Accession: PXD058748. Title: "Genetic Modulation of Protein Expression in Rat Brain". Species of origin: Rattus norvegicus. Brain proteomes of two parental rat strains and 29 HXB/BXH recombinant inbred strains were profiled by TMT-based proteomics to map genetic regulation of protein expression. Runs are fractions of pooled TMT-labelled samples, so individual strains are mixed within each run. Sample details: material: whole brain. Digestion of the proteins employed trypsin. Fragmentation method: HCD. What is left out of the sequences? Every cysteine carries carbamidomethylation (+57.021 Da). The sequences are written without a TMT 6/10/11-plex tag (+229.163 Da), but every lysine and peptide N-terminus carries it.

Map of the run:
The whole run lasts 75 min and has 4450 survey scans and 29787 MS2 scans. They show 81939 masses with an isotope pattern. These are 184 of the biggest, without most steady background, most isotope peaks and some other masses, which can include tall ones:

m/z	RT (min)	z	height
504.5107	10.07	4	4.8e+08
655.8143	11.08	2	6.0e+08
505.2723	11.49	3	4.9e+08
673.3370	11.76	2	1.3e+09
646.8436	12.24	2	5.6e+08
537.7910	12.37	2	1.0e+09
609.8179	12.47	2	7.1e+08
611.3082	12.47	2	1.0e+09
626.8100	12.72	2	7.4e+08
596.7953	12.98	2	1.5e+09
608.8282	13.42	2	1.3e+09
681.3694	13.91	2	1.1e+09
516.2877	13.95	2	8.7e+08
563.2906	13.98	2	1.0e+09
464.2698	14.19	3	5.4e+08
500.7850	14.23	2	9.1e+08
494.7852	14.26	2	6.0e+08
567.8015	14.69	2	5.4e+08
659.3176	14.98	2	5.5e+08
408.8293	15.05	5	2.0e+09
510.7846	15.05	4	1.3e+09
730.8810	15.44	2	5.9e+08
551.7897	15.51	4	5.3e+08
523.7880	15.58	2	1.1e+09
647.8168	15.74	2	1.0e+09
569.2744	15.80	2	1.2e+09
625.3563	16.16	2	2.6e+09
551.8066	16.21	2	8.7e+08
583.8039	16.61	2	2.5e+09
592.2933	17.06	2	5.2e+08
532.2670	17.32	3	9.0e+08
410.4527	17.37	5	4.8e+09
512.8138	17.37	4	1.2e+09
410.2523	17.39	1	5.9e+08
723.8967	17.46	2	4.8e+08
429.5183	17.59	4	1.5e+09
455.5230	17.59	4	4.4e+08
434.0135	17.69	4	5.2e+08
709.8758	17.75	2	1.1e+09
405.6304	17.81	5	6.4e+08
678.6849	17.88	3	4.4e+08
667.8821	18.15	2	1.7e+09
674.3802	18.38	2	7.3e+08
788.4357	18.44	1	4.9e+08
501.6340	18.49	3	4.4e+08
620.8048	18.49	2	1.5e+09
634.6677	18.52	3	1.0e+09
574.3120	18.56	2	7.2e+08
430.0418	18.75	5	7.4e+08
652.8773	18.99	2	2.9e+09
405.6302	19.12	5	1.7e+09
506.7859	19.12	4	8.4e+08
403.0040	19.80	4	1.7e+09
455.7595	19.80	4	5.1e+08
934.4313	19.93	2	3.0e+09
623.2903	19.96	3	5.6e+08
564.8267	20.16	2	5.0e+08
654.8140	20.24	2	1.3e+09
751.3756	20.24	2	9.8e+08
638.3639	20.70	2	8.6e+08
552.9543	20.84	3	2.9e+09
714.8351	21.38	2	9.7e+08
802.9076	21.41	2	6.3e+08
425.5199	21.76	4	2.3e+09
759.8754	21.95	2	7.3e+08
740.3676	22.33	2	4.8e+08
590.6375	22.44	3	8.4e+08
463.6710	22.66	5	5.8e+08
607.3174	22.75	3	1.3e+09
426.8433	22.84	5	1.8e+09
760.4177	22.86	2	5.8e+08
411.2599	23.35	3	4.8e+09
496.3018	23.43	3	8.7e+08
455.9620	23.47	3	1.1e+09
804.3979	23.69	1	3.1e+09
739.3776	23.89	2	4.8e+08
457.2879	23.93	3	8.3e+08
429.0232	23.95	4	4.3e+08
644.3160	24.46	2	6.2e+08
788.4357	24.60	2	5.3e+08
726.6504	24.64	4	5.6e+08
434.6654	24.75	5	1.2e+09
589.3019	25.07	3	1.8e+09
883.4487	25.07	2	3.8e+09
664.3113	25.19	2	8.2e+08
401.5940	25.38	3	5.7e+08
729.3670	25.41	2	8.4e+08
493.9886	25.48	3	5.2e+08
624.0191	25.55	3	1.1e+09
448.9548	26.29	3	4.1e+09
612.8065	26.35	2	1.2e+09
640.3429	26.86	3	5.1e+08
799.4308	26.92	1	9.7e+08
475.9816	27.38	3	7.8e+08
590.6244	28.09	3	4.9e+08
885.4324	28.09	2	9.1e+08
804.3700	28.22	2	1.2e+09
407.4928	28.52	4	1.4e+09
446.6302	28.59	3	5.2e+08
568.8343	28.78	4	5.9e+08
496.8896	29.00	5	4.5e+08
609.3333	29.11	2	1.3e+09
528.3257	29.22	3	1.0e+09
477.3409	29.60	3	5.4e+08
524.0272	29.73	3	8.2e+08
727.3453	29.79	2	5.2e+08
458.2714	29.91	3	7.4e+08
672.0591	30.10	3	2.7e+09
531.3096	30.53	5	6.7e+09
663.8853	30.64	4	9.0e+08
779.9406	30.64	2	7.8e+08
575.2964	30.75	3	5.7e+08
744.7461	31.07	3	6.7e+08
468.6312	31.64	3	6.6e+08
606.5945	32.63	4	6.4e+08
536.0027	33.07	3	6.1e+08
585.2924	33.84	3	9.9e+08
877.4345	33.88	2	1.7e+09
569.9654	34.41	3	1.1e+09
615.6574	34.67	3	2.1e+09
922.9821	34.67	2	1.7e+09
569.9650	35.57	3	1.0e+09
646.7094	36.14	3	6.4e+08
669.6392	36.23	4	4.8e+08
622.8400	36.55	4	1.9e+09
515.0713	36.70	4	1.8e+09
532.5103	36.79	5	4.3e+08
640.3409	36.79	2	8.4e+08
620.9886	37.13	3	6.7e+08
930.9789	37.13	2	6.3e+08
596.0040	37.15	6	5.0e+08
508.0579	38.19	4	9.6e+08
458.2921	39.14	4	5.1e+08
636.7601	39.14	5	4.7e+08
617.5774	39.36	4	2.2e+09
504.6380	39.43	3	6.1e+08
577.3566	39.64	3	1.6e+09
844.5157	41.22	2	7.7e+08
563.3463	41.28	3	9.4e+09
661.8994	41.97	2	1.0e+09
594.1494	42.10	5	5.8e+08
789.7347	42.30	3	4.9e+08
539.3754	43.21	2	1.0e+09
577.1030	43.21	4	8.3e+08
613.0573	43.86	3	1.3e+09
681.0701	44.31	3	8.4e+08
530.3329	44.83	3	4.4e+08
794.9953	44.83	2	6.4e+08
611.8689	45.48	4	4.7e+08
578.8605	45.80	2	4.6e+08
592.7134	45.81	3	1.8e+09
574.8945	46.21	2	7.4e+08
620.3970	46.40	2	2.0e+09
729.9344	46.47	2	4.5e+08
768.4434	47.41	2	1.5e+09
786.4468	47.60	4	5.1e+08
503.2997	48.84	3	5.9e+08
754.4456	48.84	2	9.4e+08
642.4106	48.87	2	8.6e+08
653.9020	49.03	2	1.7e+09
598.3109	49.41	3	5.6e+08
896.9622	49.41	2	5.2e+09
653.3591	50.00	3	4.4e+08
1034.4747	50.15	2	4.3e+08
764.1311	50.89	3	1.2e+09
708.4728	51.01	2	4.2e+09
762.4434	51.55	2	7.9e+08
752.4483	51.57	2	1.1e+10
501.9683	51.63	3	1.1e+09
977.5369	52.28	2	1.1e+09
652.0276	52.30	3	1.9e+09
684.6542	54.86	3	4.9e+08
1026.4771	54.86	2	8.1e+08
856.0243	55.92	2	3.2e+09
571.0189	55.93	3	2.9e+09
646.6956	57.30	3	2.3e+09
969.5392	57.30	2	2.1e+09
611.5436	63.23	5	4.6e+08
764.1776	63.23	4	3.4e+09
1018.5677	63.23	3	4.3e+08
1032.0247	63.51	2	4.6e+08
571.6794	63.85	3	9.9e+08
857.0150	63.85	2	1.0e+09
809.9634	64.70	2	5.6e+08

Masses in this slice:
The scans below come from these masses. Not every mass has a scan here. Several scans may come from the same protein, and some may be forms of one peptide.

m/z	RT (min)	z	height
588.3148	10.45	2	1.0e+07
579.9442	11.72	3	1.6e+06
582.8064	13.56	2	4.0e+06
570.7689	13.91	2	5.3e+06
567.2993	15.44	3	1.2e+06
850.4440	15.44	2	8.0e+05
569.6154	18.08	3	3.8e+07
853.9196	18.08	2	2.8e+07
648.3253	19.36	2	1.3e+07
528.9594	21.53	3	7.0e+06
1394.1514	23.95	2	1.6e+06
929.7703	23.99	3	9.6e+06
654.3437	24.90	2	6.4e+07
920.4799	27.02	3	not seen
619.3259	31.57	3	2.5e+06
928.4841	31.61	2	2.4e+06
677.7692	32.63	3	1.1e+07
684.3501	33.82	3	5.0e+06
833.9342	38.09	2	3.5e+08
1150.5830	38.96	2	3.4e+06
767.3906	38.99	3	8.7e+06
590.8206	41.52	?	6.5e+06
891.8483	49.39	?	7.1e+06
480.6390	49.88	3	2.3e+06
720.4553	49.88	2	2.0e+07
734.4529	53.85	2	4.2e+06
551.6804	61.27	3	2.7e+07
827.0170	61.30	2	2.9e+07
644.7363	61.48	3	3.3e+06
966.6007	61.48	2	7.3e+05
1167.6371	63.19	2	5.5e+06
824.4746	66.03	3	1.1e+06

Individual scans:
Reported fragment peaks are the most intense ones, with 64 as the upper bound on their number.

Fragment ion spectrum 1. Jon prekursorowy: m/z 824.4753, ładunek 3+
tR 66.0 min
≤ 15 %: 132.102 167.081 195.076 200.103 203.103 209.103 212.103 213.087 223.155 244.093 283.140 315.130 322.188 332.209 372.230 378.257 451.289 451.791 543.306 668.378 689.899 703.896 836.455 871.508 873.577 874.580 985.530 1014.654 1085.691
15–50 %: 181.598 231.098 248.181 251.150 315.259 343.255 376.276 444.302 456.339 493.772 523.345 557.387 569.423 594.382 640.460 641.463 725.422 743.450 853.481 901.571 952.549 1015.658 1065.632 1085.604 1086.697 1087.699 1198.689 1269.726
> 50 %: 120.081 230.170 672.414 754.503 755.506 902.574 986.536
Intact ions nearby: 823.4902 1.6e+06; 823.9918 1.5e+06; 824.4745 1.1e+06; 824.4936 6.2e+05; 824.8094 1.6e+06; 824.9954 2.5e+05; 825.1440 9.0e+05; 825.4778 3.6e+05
Top candidate: ITLDAQDVLAHLVQMAFK, 99%
Interpreted peaks:
376.276: y1
523.345: y2
594.382: y3
725.422: y4
853.481: y5
952.549: y6
1065.632: y7
343.255: b1
444.302: b2
557.387: b3
672.414: b4
743.450: b5
871.508: b6
986.536: b7
1085.604: b8
1198.689: b9
1269.726: b10
703.896: b11^2+
836.455: y5-17
315.259: a1
200.103: AQ internal
209.103: AH internal
223.155: HL-28 internal
244.093: QD internal
251.150: HL internal
315.130: DAQ internal
322.188: LAH internal
120.081: imm F
230.170: cleaved tag

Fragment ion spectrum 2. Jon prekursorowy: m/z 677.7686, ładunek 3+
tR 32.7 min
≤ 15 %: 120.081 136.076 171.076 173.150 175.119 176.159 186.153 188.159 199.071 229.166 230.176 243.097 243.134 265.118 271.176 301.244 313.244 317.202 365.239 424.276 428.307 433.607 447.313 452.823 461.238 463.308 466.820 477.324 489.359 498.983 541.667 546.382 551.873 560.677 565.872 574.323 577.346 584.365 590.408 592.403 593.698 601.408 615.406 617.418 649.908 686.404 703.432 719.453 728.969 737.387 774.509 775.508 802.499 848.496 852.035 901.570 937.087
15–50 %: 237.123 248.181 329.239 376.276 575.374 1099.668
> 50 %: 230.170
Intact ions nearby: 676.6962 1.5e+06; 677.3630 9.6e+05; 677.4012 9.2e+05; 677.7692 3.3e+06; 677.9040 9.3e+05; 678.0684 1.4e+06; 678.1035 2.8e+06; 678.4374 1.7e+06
Top candidate: VVFKPTVVQQAK, 99%
Interpreted peaks:
376.276: y1
447.313: y2
703.432: y4
802.499: y5
901.570: y6
1099.668: y8
852.035: y11^2+
329.239: b1
428.307: b2
575.374: b3
466.820: b4^2+
565.872: b6^2+
615.406: b7^2+
728.969: b9^2+
686.404: y4-17
301.244: a1
120.081: imm F
230.170: cleaved tag
Probably mixed in: ACLYAGIK (2+, m/z 677.40): b2 461.238, y2 489.359, y3 546.382, b3 574.323, y4 617.418, b4 737.387

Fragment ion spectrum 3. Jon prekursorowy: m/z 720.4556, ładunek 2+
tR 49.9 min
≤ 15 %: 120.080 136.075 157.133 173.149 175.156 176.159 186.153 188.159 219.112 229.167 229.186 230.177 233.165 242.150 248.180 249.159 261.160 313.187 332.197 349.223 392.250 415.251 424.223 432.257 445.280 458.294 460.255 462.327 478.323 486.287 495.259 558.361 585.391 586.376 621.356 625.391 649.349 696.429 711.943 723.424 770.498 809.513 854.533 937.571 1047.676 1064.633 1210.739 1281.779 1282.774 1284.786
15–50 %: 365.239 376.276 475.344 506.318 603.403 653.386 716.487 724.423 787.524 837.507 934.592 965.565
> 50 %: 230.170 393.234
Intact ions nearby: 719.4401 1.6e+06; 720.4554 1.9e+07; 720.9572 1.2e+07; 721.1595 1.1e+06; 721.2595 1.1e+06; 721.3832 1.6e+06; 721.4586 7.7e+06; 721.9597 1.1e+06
Top candidate: YLFALQVK, 99%
Interpreted peaks:
376.276: y1
475.344: y2
603.403: y3
716.487: y4
787.524: y5
934.592: y6
1047.676: y7
393.234: b1
506.318: b2
653.386: b3
724.423: b4
837.507: b5
965.565: b6
1064.633: b7
585.391: y3-18
586.376: y3-17
770.498: y5-17
365.239: a1
478.323: a2
625.391: a3
696.429: a4
809.513: a5
937.571: a6
711.943: p-17^2+
219.112: FA internal
233.165: LF-28 internal
242.150: LQ internal
261.160: LF internal
313.187: ALQ internal
332.197: LFA internal
445.280: LFAL internal
460.255: FALQ internal
120.080: imm F
136.075: imm Y
230.170: cleaved tag

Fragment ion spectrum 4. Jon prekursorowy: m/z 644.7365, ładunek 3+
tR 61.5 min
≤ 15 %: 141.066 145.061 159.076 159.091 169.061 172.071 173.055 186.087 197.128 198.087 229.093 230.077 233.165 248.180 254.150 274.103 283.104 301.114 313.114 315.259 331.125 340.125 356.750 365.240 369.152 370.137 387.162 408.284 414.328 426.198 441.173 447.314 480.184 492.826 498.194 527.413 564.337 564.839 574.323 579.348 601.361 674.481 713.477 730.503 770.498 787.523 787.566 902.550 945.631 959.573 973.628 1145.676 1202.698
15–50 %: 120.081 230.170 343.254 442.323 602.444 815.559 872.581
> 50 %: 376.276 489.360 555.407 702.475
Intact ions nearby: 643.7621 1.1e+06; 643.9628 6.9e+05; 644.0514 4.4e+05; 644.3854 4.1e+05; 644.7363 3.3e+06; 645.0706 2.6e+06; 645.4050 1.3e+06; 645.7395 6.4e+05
Top candidate: IVLFLGTGDGQLLK, 99%
Interpreted peaks:
376.276: y1
489.360: y2
602.444: y3
730.503: y4
787.523: y5
902.550: y6
959.573: y7
343.254: b1
442.323: b2
555.407: b3
702.475: b4
815.559: b5
872.581: b6
973.628: b7
1145.676: b9
1202.698: b10
713.477: y4-17
770.498: y5-17
315.259: a1
414.328: a2
527.413: a3
674.481: a4
787.566: a5
945.631: a7
141.066: GT-18 internal
145.061: GD-28 internal
159.076: GT internal
173.055: GD internal
186.087: GQ internal
230.077: GDG internal
274.103: TGD internal
301.114: DGQ internal
331.125: GTGD internal
120.081: imm F
230.170: cleaved tag

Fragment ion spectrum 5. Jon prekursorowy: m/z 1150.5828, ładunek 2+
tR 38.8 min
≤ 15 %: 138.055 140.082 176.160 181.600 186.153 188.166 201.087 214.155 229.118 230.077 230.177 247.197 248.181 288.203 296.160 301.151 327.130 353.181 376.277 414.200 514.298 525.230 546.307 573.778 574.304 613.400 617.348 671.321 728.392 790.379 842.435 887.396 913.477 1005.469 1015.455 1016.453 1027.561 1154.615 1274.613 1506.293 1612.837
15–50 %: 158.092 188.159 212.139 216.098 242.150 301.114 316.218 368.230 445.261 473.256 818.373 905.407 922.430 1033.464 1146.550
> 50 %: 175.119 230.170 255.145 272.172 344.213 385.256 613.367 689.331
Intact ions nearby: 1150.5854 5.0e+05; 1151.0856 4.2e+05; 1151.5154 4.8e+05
Top candidate: NETDESQIQLAGGDVELPR, 99%
Interpreted peaks:
175.119: y1
272.172: y2
385.256: y3
514.298: y4
613.367: y5
728.392: y6
842.435: y8
913.477: y9
1154.615: y11
344.213: b1
473.256: b2
574.304: b3
689.331: b4
818.373: b5
905.407: b6
1033.464: b7
1146.550: b8
1274.613: b9
158.092: y1-17
255.145: y2-17
368.230: y3-17
671.321: b4-18
887.396: b6-18
1015.455: b7-18
316.218: a1
445.261: a2
546.307: a3
790.379: a5
1005.469: a7
214.155: QI-28 internal
216.098: SQ internal
229.118: VE internal
230.077: GGD internal
242.150: QI internal
301.114: AGGD internal
230.170: cleaved tag
1016.453: b7-18 M+1

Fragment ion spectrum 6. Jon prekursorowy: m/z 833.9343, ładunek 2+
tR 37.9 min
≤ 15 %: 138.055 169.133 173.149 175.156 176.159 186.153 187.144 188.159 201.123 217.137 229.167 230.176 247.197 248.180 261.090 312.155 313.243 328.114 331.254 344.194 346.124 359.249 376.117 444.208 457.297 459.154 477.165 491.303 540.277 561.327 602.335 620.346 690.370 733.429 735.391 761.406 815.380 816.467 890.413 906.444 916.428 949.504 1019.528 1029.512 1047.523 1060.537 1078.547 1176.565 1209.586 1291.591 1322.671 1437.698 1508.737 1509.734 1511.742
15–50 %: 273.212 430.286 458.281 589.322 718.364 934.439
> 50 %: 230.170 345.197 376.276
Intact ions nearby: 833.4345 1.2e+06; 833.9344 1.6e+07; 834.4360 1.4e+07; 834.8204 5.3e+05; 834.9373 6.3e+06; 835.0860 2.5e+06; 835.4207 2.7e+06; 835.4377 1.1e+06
Top candidate: DIMEDTIEDK, 99%
Interpreted peaks:
376.276: y1
491.303: y2
620.346: y3
733.429: y4
949.504: y6
1078.547: y7
1209.586: y8
1322.671: y9
345.197: b1
458.281: b2
589.322: b3
718.364: b4
934.439: b6
1047.523: b7
1176.565: b8
1291.591: b9
359.249: y1-17
602.335: y3-18
816.467: y5-18
1060.537: y7-18
815.380: b5-18
916.428: b6-18
1029.512: b7-18
430.286: a2
561.327: a3
690.370: a4
906.444: a6
1019.528: a7
261.090: ME internal
328.114: EDT-18 internal
346.124: EDT internal
376.117: MED internal
477.165: MEDT internal
230.170: cleaved tag

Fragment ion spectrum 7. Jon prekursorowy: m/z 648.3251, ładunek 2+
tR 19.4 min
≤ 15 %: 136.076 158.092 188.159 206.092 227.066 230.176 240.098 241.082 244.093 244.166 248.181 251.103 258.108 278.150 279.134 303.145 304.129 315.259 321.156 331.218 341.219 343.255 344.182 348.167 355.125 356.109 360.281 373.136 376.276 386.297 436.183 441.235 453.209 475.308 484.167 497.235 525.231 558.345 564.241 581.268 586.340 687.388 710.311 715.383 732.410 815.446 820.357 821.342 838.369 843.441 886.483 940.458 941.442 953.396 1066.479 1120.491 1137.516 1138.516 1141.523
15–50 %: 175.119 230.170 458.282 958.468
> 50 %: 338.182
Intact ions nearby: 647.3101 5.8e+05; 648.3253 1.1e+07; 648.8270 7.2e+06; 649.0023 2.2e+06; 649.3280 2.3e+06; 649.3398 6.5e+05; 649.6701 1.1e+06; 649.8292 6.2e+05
Top candidate: LDQEQDYR, 99%
Interpreted peaks:
175.119: y1
338.182: y2
453.209: y3
581.268: y4
710.311: y5
838.369: y6
953.396: y7
343.255: b1
458.282: b2
586.340: b3
715.383: b4
843.441: b5
958.468: b6
158.092: y1-17
321.156: y2-17
436.183: y3-17
564.241: y4-17
820.357: y6-18
821.342: y6-17
940.458: b6-18
941.442: b6-17
315.259: a1
558.345: a3
687.388: a4
815.446: a5
240.098: QE-18 internal
244.093: DQ internal
258.108: QE internal
355.125: DQE-18 internal
373.136: DQE internal
136.076: imm Y
230.170: cleaved tag

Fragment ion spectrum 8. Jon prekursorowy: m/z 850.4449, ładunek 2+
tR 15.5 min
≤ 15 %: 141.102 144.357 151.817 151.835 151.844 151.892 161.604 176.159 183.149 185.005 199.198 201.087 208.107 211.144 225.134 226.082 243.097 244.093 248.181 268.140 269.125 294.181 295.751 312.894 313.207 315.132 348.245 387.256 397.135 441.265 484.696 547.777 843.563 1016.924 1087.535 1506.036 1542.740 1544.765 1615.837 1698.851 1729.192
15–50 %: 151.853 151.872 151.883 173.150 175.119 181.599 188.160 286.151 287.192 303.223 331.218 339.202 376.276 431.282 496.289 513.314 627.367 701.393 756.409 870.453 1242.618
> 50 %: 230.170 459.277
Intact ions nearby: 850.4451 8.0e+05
Top candidate: TQPAENESTPIQR, 99%
Interpreted peaks:
175.119: y1
513.314: y4
701.393: y6
331.218: b1
459.277: b2
627.367: b4
756.409: b5
870.453: b6
286.151: y2-17
496.289: y4-17
441.265: b2-18
303.223: a1
431.282: a2
315.132: AEN internal
339.202: PIQ internal
230.170: cleaved tag

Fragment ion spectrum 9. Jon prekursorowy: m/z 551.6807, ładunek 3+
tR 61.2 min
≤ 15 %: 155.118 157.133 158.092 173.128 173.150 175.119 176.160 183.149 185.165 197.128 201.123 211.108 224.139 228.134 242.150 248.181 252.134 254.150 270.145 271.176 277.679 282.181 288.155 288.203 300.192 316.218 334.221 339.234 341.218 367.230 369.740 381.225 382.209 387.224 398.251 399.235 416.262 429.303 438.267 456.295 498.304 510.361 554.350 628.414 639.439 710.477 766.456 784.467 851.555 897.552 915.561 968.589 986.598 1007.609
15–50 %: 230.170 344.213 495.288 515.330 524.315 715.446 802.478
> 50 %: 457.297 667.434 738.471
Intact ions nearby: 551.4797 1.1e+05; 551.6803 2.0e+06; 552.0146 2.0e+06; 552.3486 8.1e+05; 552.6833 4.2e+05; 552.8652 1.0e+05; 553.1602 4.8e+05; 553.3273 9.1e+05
Top candidate: NLPLALSSLVQLR, 99%
Interpreted peaks:
175.119: y1
288.203: y2
416.262: y3
515.330: y4
628.414: y5
715.446: y6
802.478: y7
915.561: y8
986.598: y9
367.230: y10^3+
344.213: b1
457.297: b2
554.350: b3
667.434: b4
738.471: b5
851.555: b6
158.092: y1-17
271.176: y2-17
398.251: y3-18
399.235: y3-17
498.304: y4-17
784.467: y7-18
897.552: y8-18
968.589: y9-18
1007.609: b8-18
316.218: a1
429.303: a2
639.439: a4
710.477: a5
173.128: LS-28 internal
201.123: LS internal
228.134: VQ internal
242.150: QL internal
270.145: LSS-18 internal
282.181: PLA internal
288.155: LSS internal
300.192: SLV internal
341.218: LVQ internal
387.224: SSLV internal
230.170: cleaved tag

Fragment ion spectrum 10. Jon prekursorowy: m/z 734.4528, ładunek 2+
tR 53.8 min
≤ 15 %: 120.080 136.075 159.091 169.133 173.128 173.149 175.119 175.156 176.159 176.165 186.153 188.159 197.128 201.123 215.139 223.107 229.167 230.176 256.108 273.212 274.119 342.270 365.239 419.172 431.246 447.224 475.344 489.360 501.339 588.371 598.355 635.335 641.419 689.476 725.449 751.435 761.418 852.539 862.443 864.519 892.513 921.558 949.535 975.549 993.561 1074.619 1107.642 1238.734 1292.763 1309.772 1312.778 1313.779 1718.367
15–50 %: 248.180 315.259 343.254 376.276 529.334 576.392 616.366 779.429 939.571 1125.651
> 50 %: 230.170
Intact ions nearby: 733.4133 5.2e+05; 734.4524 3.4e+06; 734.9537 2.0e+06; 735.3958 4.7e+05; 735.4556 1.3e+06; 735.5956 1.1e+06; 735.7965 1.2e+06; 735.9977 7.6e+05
Top candidate: LWSYLTVK, 99%
Interpreted peaks:
376.276: y1
475.344: y2
576.392: y3
689.476: y4
852.539: y5
939.571: y6
1125.651: y7
343.254: b1
529.334: b2
616.366: b3
779.429: b4
892.513: b5
993.561: b6
921.558: y6-18
1107.642: y7-18
598.355: b3-18
761.418: b4-18
975.549: b6-18
1074.619: b7-18
315.259: a1
501.339: a2
588.371: a3
751.435: a4
864.519: a5
725.449: p-18^2+
173.128: TV-28 internal
197.128: LT-18 internal
201.123: TV internal
215.139: LT internal
256.108: WS-18 internal
274.119: WS internal
136.075: imm Y
159.091: imm W
230.170: cleaved tag

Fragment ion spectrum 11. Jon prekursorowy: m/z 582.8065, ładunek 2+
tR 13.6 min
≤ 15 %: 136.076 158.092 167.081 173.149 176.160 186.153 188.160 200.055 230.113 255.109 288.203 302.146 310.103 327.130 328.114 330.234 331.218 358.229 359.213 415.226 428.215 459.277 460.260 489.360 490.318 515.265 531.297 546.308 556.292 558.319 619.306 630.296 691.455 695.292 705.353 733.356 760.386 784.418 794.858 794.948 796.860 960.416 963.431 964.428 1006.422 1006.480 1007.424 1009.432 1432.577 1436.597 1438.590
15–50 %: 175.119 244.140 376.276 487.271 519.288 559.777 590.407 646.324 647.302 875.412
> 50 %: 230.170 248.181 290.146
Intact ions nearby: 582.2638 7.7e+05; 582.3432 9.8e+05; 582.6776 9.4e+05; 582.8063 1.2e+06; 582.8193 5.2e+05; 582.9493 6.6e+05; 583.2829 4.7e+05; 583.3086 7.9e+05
Top candidate: TEADSISGR, 99%
Interpreted peaks:
175.119: y1
519.288: y5
705.353: y7
331.218: b1
460.260: b2
531.297: b3
646.324: b4
733.356: b5
158.092: y1-17
302.146: y3-17
415.226: y4-17
230.170: cleaved tag

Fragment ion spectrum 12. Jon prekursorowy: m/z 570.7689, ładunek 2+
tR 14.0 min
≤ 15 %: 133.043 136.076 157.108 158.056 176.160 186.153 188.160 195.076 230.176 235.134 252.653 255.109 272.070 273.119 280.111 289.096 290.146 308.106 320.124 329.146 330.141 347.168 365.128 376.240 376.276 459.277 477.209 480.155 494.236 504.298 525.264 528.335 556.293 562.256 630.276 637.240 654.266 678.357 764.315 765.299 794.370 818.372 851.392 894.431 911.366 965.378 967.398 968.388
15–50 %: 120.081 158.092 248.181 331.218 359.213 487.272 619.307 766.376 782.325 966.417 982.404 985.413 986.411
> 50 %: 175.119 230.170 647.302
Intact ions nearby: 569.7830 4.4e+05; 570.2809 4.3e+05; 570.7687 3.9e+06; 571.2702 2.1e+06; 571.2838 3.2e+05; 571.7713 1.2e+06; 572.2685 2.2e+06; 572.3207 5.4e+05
Top candidate: EQCFGDR, 99%
Interpreted peaks:
175.119: y1
290.146: y2
347.168: y3
494.236: y4
654.266: y5
782.325: y6
359.213: b1
487.272: b2
647.302: b3
794.370: b4
851.392: b5
966.417: b6
157.108: y1-18
158.092: y1-17
273.119: y2-17
330.141: y3-17
477.209: y4-17
637.240: y5-17
764.315: y6-18
765.299: y6-17
630.276: b3-17
331.218: a1
459.277: a2
619.307: a3
766.376: a4
562.256: p-17^2+
280.111: CF-28 internal
289.096: QC internal
308.106: CF internal
320.124: FGD internal
365.128: CFG internal
480.155: CFGD internal
120.081: imm F
133.043: imm C(cam)
230.170: cleaved tag

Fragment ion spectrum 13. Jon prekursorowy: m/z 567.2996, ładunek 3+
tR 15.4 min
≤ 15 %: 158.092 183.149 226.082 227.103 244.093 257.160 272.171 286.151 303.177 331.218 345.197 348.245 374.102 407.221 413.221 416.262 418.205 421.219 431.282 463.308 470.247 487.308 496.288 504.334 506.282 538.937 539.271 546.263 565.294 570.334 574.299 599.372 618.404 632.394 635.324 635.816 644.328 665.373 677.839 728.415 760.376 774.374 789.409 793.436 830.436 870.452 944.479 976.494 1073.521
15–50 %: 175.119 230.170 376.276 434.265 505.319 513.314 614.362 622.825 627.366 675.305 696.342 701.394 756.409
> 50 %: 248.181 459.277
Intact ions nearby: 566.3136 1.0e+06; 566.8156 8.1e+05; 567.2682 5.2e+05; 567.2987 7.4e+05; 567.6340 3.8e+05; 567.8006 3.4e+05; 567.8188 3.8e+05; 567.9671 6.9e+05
The same neutral mass as scan 8, at another charge and at about the same time. The peaks in common include scan 8's b1, b2, b4, b5, b6, y1, y4 and y6.
Top candidate: TQPAENESTPIQR, 99%
Interpreted peaks:
175.119: y1
303.177: y2
416.262: y3
513.314: y4
257.160: y4^2+
614.362: y5
701.394: y6
830.436: y7
944.479: y8
1073.521: y9
331.218: b1
459.277: b2
627.366: b4
756.409: b5
870.452: b6
158.092: y1-17
286.151: y2-17
496.288: y4-17
431.282: a2
599.372: a4
728.415: a5
226.082: EN-18 internal
244.093: EN internal
230.170: cleaved tag

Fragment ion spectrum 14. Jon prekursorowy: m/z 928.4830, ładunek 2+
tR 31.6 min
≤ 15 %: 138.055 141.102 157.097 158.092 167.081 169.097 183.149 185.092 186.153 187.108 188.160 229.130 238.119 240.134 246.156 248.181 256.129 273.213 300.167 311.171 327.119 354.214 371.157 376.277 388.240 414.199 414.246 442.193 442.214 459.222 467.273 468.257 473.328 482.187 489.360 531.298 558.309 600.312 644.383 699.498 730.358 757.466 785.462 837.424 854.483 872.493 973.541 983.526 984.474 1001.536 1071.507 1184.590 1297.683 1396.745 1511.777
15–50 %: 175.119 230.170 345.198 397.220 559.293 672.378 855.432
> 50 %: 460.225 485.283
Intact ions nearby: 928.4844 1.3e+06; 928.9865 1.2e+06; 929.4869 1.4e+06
Top candidate: DDVILSEPSADAPAAR, 99%
Interpreted peaks:
175.119: y1
246.156: y2
414.246: y4
485.283: y5
600.312: y6
855.432: y9
984.474: y10
1071.507: y11
1184.590: y12
1297.683: y13
1396.745: y14
1511.777: y15
345.198: b1
460.225: b2
559.293: b3
672.378: b4
785.462: b5
872.493: b6
1001.536: b7
158.092: y1-17
229.130: y2-17
300.167: y3-17
397.220: y4-17
468.257: y5-17
837.424: y9-18
442.214: b2-18
854.483: b6-18
983.526: b7-18
531.298: a3
644.383: a4
757.466: a5
973.541: a7
141.102: AP-28 internal
157.097: PS-28 internal
167.081: PS-18 internal
169.097: AP internal
185.092: PS internal
238.119: PSA-18 internal
240.134: APA internal
256.129: PSA internal
311.171: APAA internal
371.157: PSAD internal
442.193: PSADA internal
230.170: cleaved tag

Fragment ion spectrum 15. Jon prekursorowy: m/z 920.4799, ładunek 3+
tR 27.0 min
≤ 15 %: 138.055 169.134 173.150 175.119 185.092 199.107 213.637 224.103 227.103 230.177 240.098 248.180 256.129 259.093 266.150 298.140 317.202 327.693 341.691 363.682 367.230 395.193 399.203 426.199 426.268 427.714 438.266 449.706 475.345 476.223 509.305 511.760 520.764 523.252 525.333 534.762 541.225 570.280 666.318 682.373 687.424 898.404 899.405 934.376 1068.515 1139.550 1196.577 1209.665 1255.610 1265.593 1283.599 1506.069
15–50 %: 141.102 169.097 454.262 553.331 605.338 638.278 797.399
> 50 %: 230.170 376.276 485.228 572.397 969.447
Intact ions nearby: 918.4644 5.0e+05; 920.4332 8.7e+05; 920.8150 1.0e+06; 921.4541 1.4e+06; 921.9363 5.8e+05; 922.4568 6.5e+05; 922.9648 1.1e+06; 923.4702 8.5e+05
Top candidate: SHVEDGDVAGSPAVPPAEQDPVK, 99%
Interpreted peaks:
376.276: y1
475.345: y2
572.397: y3
687.424: y4
1209.665: y9
605.338: y9^2+
317.202: b1
454.262: b2
553.331: b3
682.373: b4
341.691: b4^2+
797.399: b5
399.203: b5^2+
427.714: b6^2+
969.447: b7
485.228: b7^2+
1068.515: b8
534.762: b8^2+
1139.550: b9
570.280: b9^2+
1196.577: b10
1283.599: b11
476.223: b7-18^2+
1265.593: b11-18
426.268: a2
525.333: a3
1255.610: a11
141.102: PA-28 internal
169.097: PA internal
185.092: SP internal
256.129: SPA internal
266.150: PPA internal
298.140: PAE internal
395.193: PPAE internal
426.199: PAEQ internal
523.252: PPAEQ internal
541.225: PAEQD internal
638.278: PPAEQD internal
230.170: cleaved tag

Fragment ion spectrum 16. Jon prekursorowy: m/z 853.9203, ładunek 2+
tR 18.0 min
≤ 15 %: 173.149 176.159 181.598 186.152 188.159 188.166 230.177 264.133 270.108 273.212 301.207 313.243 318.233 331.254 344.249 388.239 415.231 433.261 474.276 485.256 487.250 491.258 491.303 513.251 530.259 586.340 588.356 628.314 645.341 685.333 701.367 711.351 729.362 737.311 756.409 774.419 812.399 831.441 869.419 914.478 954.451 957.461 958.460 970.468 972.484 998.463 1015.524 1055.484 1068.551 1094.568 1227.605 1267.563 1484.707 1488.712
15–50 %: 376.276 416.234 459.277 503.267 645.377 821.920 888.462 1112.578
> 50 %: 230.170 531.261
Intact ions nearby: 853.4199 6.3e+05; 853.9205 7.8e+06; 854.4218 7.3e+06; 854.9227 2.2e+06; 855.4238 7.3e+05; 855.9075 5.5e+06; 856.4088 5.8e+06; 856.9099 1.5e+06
Top candidate: ADDPTM(+15.99)GEGPDK, 99%
Interpreted peaks:
376.276: y1
491.303: y2
588.356: y3
645.377: y4
774.419: y5
831.441: y6
301.207: b1
416.234: b2
531.261: b3
628.314: b4
729.362: b5
474.276: y2-17
756.409: y5-18
914.478: y7-64
1015.524: y8-64
1112.578: y9-64
1227.605: y10-64
513.251: b3-18
711.351: b5-18
812.399: b6-64
869.419: b7-64
998.463: b8-64
1055.484: b9-64
1267.563: b11-64
273.212: a1
388.239: a2
503.267: a3
701.367: a5
821.920: p-64^2+
270.108: GPD internal
230.170: cleaved tag

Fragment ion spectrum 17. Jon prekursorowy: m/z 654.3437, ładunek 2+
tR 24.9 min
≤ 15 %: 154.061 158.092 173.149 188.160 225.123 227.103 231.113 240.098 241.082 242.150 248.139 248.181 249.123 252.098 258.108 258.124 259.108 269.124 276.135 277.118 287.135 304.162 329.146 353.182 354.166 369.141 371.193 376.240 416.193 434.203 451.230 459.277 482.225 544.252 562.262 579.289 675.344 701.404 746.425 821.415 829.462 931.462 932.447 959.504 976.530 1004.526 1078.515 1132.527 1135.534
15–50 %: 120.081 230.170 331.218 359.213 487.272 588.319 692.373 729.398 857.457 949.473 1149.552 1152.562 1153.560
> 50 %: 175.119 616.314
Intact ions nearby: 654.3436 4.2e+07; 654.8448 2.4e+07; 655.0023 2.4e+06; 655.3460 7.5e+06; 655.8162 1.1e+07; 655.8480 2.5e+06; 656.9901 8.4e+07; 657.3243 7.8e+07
Top candidate: EQELQFER, 99%
Interpreted peaks:
175.119: y1
304.162: y2
451.230: y3
579.289: y4
692.373: y5
821.415: y6
949.473: y7
359.213: b1
487.272: b2
616.314: b3
729.398: b4
857.457: b5
1004.526: b6
158.092: y1-17
287.135: y2-17
434.203: y3-17
562.262: y4-17
675.344: y5-17
931.462: y7-18
932.447: y7-17
331.218: a1
459.277: a2
588.319: a3
701.404: a4
829.462: a5
976.530: a6
240.098: QE-18 internal
242.150: LQ internal
248.139: QF-28 internal
249.123: FE-28 internal
258.108: QE internal
259.108: FE-18 internal
276.135: QF internal
277.118: FE internal
353.182: QEL-18 internal
371.193: QEL internal
120.081: imm F
230.170: cleaved tag

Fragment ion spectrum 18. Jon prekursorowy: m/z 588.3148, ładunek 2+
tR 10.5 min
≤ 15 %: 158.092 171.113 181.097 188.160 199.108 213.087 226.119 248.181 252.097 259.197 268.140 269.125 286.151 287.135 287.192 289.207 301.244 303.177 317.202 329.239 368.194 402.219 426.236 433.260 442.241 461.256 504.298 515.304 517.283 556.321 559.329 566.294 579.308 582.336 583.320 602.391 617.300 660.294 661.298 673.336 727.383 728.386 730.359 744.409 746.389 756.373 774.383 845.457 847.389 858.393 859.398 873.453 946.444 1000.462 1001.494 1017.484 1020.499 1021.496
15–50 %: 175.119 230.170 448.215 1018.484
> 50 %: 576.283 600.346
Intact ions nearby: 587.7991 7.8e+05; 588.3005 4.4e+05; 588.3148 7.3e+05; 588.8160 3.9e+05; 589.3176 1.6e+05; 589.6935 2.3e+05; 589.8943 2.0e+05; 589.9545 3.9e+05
Top candidate: GSSDPTVQR, 99%
Interpreted peaks:
175.119: y1
303.177: y2
600.346: y5
287.192: b1
461.256: b3
576.283: b4
673.336: b5
774.383: b6
873.453: b7
158.092: y1-17
286.151: y2-17
582.336: y5-18
583.320: y5-17
756.373: b6-18
259.197: a1
433.260: a3
746.389: a6
845.457: a7
579.308: p-18^2+
171.113: PT-28 internal
181.097: PT-18 internal
199.108: PT internal
213.087: DP internal
426.236: PTVQ internal
230.170: cleaved tag

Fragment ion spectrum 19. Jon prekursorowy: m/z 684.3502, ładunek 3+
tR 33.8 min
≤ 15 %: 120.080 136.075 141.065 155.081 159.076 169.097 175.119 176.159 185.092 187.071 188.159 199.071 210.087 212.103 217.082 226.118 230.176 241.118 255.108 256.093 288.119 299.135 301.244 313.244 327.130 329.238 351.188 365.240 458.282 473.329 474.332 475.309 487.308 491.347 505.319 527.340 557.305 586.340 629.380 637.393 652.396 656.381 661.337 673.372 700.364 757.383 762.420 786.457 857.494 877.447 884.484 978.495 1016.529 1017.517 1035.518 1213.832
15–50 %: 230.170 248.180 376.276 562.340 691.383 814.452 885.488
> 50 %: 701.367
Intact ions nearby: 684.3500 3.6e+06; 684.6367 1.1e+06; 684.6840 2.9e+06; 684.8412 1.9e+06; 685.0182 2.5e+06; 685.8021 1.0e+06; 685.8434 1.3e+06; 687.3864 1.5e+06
Top candidate: VEQDLAMGTDAEGEK, 99%
Interpreted peaks:
376.276: y1
505.319: y2
562.340: y3
691.383: y4
762.420: y5
877.447: y6
978.495: y7
1035.518: y8
329.238: b1
458.282: b2
586.340: b3
701.367: b4
814.452: b5
885.488: b6
1016.529: b7
487.308: y2-18
673.372: y4-18
301.244: a1
786.457: a5
857.494: a6
141.065: GT-18 internal
159.076: GT internal
187.071: DA internal
199.071: TD-18 internal
217.082: TD internal
288.119: TDA internal
230.170: cleaved tag

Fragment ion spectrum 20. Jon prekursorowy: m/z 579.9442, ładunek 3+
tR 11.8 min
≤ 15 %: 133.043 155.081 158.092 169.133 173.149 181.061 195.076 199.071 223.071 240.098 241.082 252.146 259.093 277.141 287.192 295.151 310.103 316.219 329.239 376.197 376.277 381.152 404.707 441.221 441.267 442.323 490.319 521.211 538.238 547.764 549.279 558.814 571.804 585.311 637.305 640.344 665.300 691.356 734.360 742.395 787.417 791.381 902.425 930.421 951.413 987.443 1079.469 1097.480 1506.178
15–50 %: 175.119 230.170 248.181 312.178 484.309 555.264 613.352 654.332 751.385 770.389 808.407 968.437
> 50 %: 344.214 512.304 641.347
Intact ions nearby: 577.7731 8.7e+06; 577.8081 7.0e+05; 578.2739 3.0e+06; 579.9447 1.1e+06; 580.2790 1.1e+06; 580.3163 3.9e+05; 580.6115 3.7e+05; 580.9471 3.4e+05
Top candidate: GGPAEECGPVNEHR, 99%
Interpreted peaks:
175.119: y1
312.178: y2
441.221: y3
555.264: y4
654.332: y5
751.385: y6
376.197: y6^2+
808.407: y7
404.707: y7^2+
968.437: y8
1097.480: y9
287.192: b1
344.214: b2
441.267: b3
512.304: b4
641.347: b5
770.389: b6
930.421: b7
987.443: b8
158.092: y1-17
295.151: y2-17
538.238: y4-17
637.305: y5-17
734.360: y6-17
791.381: y7-17
951.413: y8-17
1079.469: y9-18
316.219: a2
484.309: a4
613.352: a5
742.395: a6
902.425: a7
155.081: GP internal
241.082: EE-18 internal
259.093: EE internal
381.152: NEH internal
133.043: imm C(cam)
230.170: cleaved tag

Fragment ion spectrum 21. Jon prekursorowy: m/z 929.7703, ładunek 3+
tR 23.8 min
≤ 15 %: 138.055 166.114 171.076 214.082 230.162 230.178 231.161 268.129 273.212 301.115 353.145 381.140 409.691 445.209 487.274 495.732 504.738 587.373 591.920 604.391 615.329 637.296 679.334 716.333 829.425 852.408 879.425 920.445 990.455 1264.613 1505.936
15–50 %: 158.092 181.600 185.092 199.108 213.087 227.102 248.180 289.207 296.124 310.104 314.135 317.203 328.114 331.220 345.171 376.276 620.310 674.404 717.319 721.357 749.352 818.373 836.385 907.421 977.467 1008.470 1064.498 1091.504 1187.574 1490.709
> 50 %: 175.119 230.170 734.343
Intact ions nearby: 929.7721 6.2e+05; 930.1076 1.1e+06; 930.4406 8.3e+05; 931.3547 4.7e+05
Top candidate: SSSEESATTTSPESISGSVPSSGSSGR, 99%
Interpreted peaks:
175.119: y1
637.296: y7
734.343: y8
920.445: y10
977.467: y11
1064.498: y12
1264.613: y14
1490.709: y16
317.203: b1
620.310: b4
749.352: b5
836.385: b6
907.421: b7
1008.470: b8
158.092: y1-17
716.333: y8-18
717.319: y8-17
818.373: b6-18
990.455: b8-18
1091.504: b9-18
289.207: a1
721.357: a5
879.425: a7
185.092: SP internal
199.108: PE-28 internal
227.102: PE internal
296.124: SPE-18 internal
314.135: SPE internal
230.170: cleaved tag

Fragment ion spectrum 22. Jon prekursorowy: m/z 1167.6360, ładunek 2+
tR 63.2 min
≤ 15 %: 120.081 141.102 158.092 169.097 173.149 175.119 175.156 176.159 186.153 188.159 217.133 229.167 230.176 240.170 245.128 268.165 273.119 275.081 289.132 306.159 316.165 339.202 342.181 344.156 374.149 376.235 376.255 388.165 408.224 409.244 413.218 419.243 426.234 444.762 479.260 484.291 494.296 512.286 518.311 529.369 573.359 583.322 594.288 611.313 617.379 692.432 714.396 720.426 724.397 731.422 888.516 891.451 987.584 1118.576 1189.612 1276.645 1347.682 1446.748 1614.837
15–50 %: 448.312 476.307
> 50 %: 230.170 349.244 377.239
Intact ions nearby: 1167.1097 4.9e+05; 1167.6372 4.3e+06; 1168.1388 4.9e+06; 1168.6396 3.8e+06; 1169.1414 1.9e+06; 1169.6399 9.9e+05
Top candidate: FVPFPAVASANICNVVLMR, 99%
Interpreted peaks:
175.119: y1
306.159: y2
419.243: y3
518.311: y4
617.379: y5
731.422: y6
891.451: y7
1118.576: y9
1189.612: y10
1276.645: y11
1347.682: y12
1446.748: y13
1614.837: y15
377.239: b1
476.307: b2
573.359: b3
720.426: b4
888.516: b6
987.584: b7
158.092: y1-17
289.132: y2-17
714.396: y6-17
349.244: a1
448.312: a2
692.432: a4
141.102: PA-28 internal
169.097: PA internal
217.133: PF-28 internal
245.128: PF internal
268.165: PAV internal
273.119: SAN internal
275.081: CN internal
316.165: FPA internal
339.202: PAVA internal
342.181: PFP internal
344.156: ASAN internal
374.149: CNV internal
388.165: NIC internal
413.218: PFPA internal
426.234: PAVAS internal
512.286: PFPAV internal
583.322: PFPAVA internal
120.081: imm F
230.170: cleaved tag

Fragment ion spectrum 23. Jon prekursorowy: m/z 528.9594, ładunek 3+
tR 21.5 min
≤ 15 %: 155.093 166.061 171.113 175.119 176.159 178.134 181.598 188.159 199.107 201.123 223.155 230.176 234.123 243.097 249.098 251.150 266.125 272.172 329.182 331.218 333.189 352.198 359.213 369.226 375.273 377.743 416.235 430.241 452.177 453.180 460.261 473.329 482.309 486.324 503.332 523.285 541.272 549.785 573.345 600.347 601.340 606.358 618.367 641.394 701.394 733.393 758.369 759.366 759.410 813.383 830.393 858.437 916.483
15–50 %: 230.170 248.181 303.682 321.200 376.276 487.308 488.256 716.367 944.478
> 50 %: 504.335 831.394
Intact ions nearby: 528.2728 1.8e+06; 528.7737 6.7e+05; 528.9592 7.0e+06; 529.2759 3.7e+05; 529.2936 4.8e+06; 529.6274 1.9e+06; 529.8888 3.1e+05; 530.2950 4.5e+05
Top candidate: EEIDDLHQK, 99%
Interpreted peaks:
376.276: y1
504.335: y2
641.394: y3
321.200: y3^2+
377.743: y4^2+
359.213: b1
488.256: b2
601.340: b3
716.367: b4
831.394: b5
944.478: b6
541.272: b7^2+
486.324: y2-18
487.308: y2-17
369.226: y4-17^2+
813.383: b5-18
331.218: a1
460.261: a2
573.345: a3
916.483: a6
523.285: p-17^3+
223.155: LH-28 internal
251.150: LH internal
266.125: HQ internal
230.170: cleaved tag

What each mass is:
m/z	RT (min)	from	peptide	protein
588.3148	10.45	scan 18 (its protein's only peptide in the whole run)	GSSDPTVQR	Clec16a (rests on one peptide)
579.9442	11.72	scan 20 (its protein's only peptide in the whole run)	GGPAEECGPVNEHR	Grm2 (rests on one peptide)
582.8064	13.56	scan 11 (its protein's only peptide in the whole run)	TEADSISGR	Olfml3 (rests on one peptide)
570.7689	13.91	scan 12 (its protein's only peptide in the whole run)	EQCFGDR	Tmem259 (rests on one peptide)
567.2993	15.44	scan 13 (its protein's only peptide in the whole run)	TQPAENESTPIQR	Brd9 (rests on one peptide)
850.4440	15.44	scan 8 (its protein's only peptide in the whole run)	TQPAENESTPIQR	Brd9 (rests on one peptide)
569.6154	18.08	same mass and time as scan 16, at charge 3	ADDPTM(+15.99)GEGPDK	Stxbp1
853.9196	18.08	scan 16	ADDPTM(+15.99)GEGPDK	Stxbp1
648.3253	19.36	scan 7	LDQEQDYR	Afdn
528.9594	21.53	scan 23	EEIDDLHQK	Gcc2
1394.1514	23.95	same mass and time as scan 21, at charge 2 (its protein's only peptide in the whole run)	SSSEESATTTSPESISGSVPSSGSSGR	Rad23a (rests on one peptide)
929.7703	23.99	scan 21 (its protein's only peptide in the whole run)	SSSEESATTTSPESISGSVPSSGSSGR	Rad23a (rests on one peptide)
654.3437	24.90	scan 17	EQELQFER	Ctnnd2
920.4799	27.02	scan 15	SHVEDGDVAGSPAVPPAEQDPVK	Rrbp1
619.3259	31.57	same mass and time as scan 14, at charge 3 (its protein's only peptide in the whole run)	DDVILSEPSADAPAAR	Itm2b (rests on one peptide)
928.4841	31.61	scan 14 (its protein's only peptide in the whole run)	DDVILSEPSADAPAAR	Itm2b (rests on one peptide)
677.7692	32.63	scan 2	VVFKPTVVQQAK	Itih5
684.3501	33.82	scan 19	VEQDLAMGTDAEGEK	Stxbp1
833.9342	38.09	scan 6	DIMEDTIEDK	Stxbp1
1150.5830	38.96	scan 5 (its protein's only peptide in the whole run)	NETDESQIQLAGGDVELPR	Cplx3 (rests on one peptide)
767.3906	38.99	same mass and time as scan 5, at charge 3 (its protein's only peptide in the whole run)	NETDESQIQLAGGDVELPR	Cplx3 (rests on one peptide)
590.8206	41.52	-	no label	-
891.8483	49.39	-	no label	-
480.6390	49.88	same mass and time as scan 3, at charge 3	YLFALQVK	Farp1
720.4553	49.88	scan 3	YLFALQVK	Farp1
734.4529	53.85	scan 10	LWSYLTVK	Itih5
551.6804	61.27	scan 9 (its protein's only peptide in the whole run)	NLPLALSSLVQLR	Alg2 (rests on one peptide)
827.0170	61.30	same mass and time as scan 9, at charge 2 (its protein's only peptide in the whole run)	NLPLALSSLVQLR	Alg2 (rests on one peptide)
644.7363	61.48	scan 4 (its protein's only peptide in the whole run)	IVLFLGTGDGQLLK	Plxnc1 (rests on one peptide)
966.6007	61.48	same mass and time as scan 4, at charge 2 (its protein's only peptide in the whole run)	IVLFLGTGDGQLLK	Plxnc1 (rests on one peptide)
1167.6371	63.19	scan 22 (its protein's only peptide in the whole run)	FVPFPAVASANICNVVLMR	Sfxn5 (rests on one peptide)
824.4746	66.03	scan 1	ITLDAQDVLAHLVQMAFK	Afdn

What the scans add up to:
- Scans 1 and 7: 2 peptides of Afadin (Afdn, O35889). These scans cover residues 578-585 and 718-735 of its 1829 residues.
- Scans 2 and 10: 2 peptides of Inter-alpha-trypsin inhibitor heavy chain 5 (Itih5, M0RAR2). These scans cover residues 281-292 and 620-627 of its 997 residues.
- Scans 6, 16 and 19: 3 peptides of Syntaxin-binding protein 1 (Stxbp1, P61765). These scans cover residues 214-225, 368-382 and 484-493 of its 594 residues.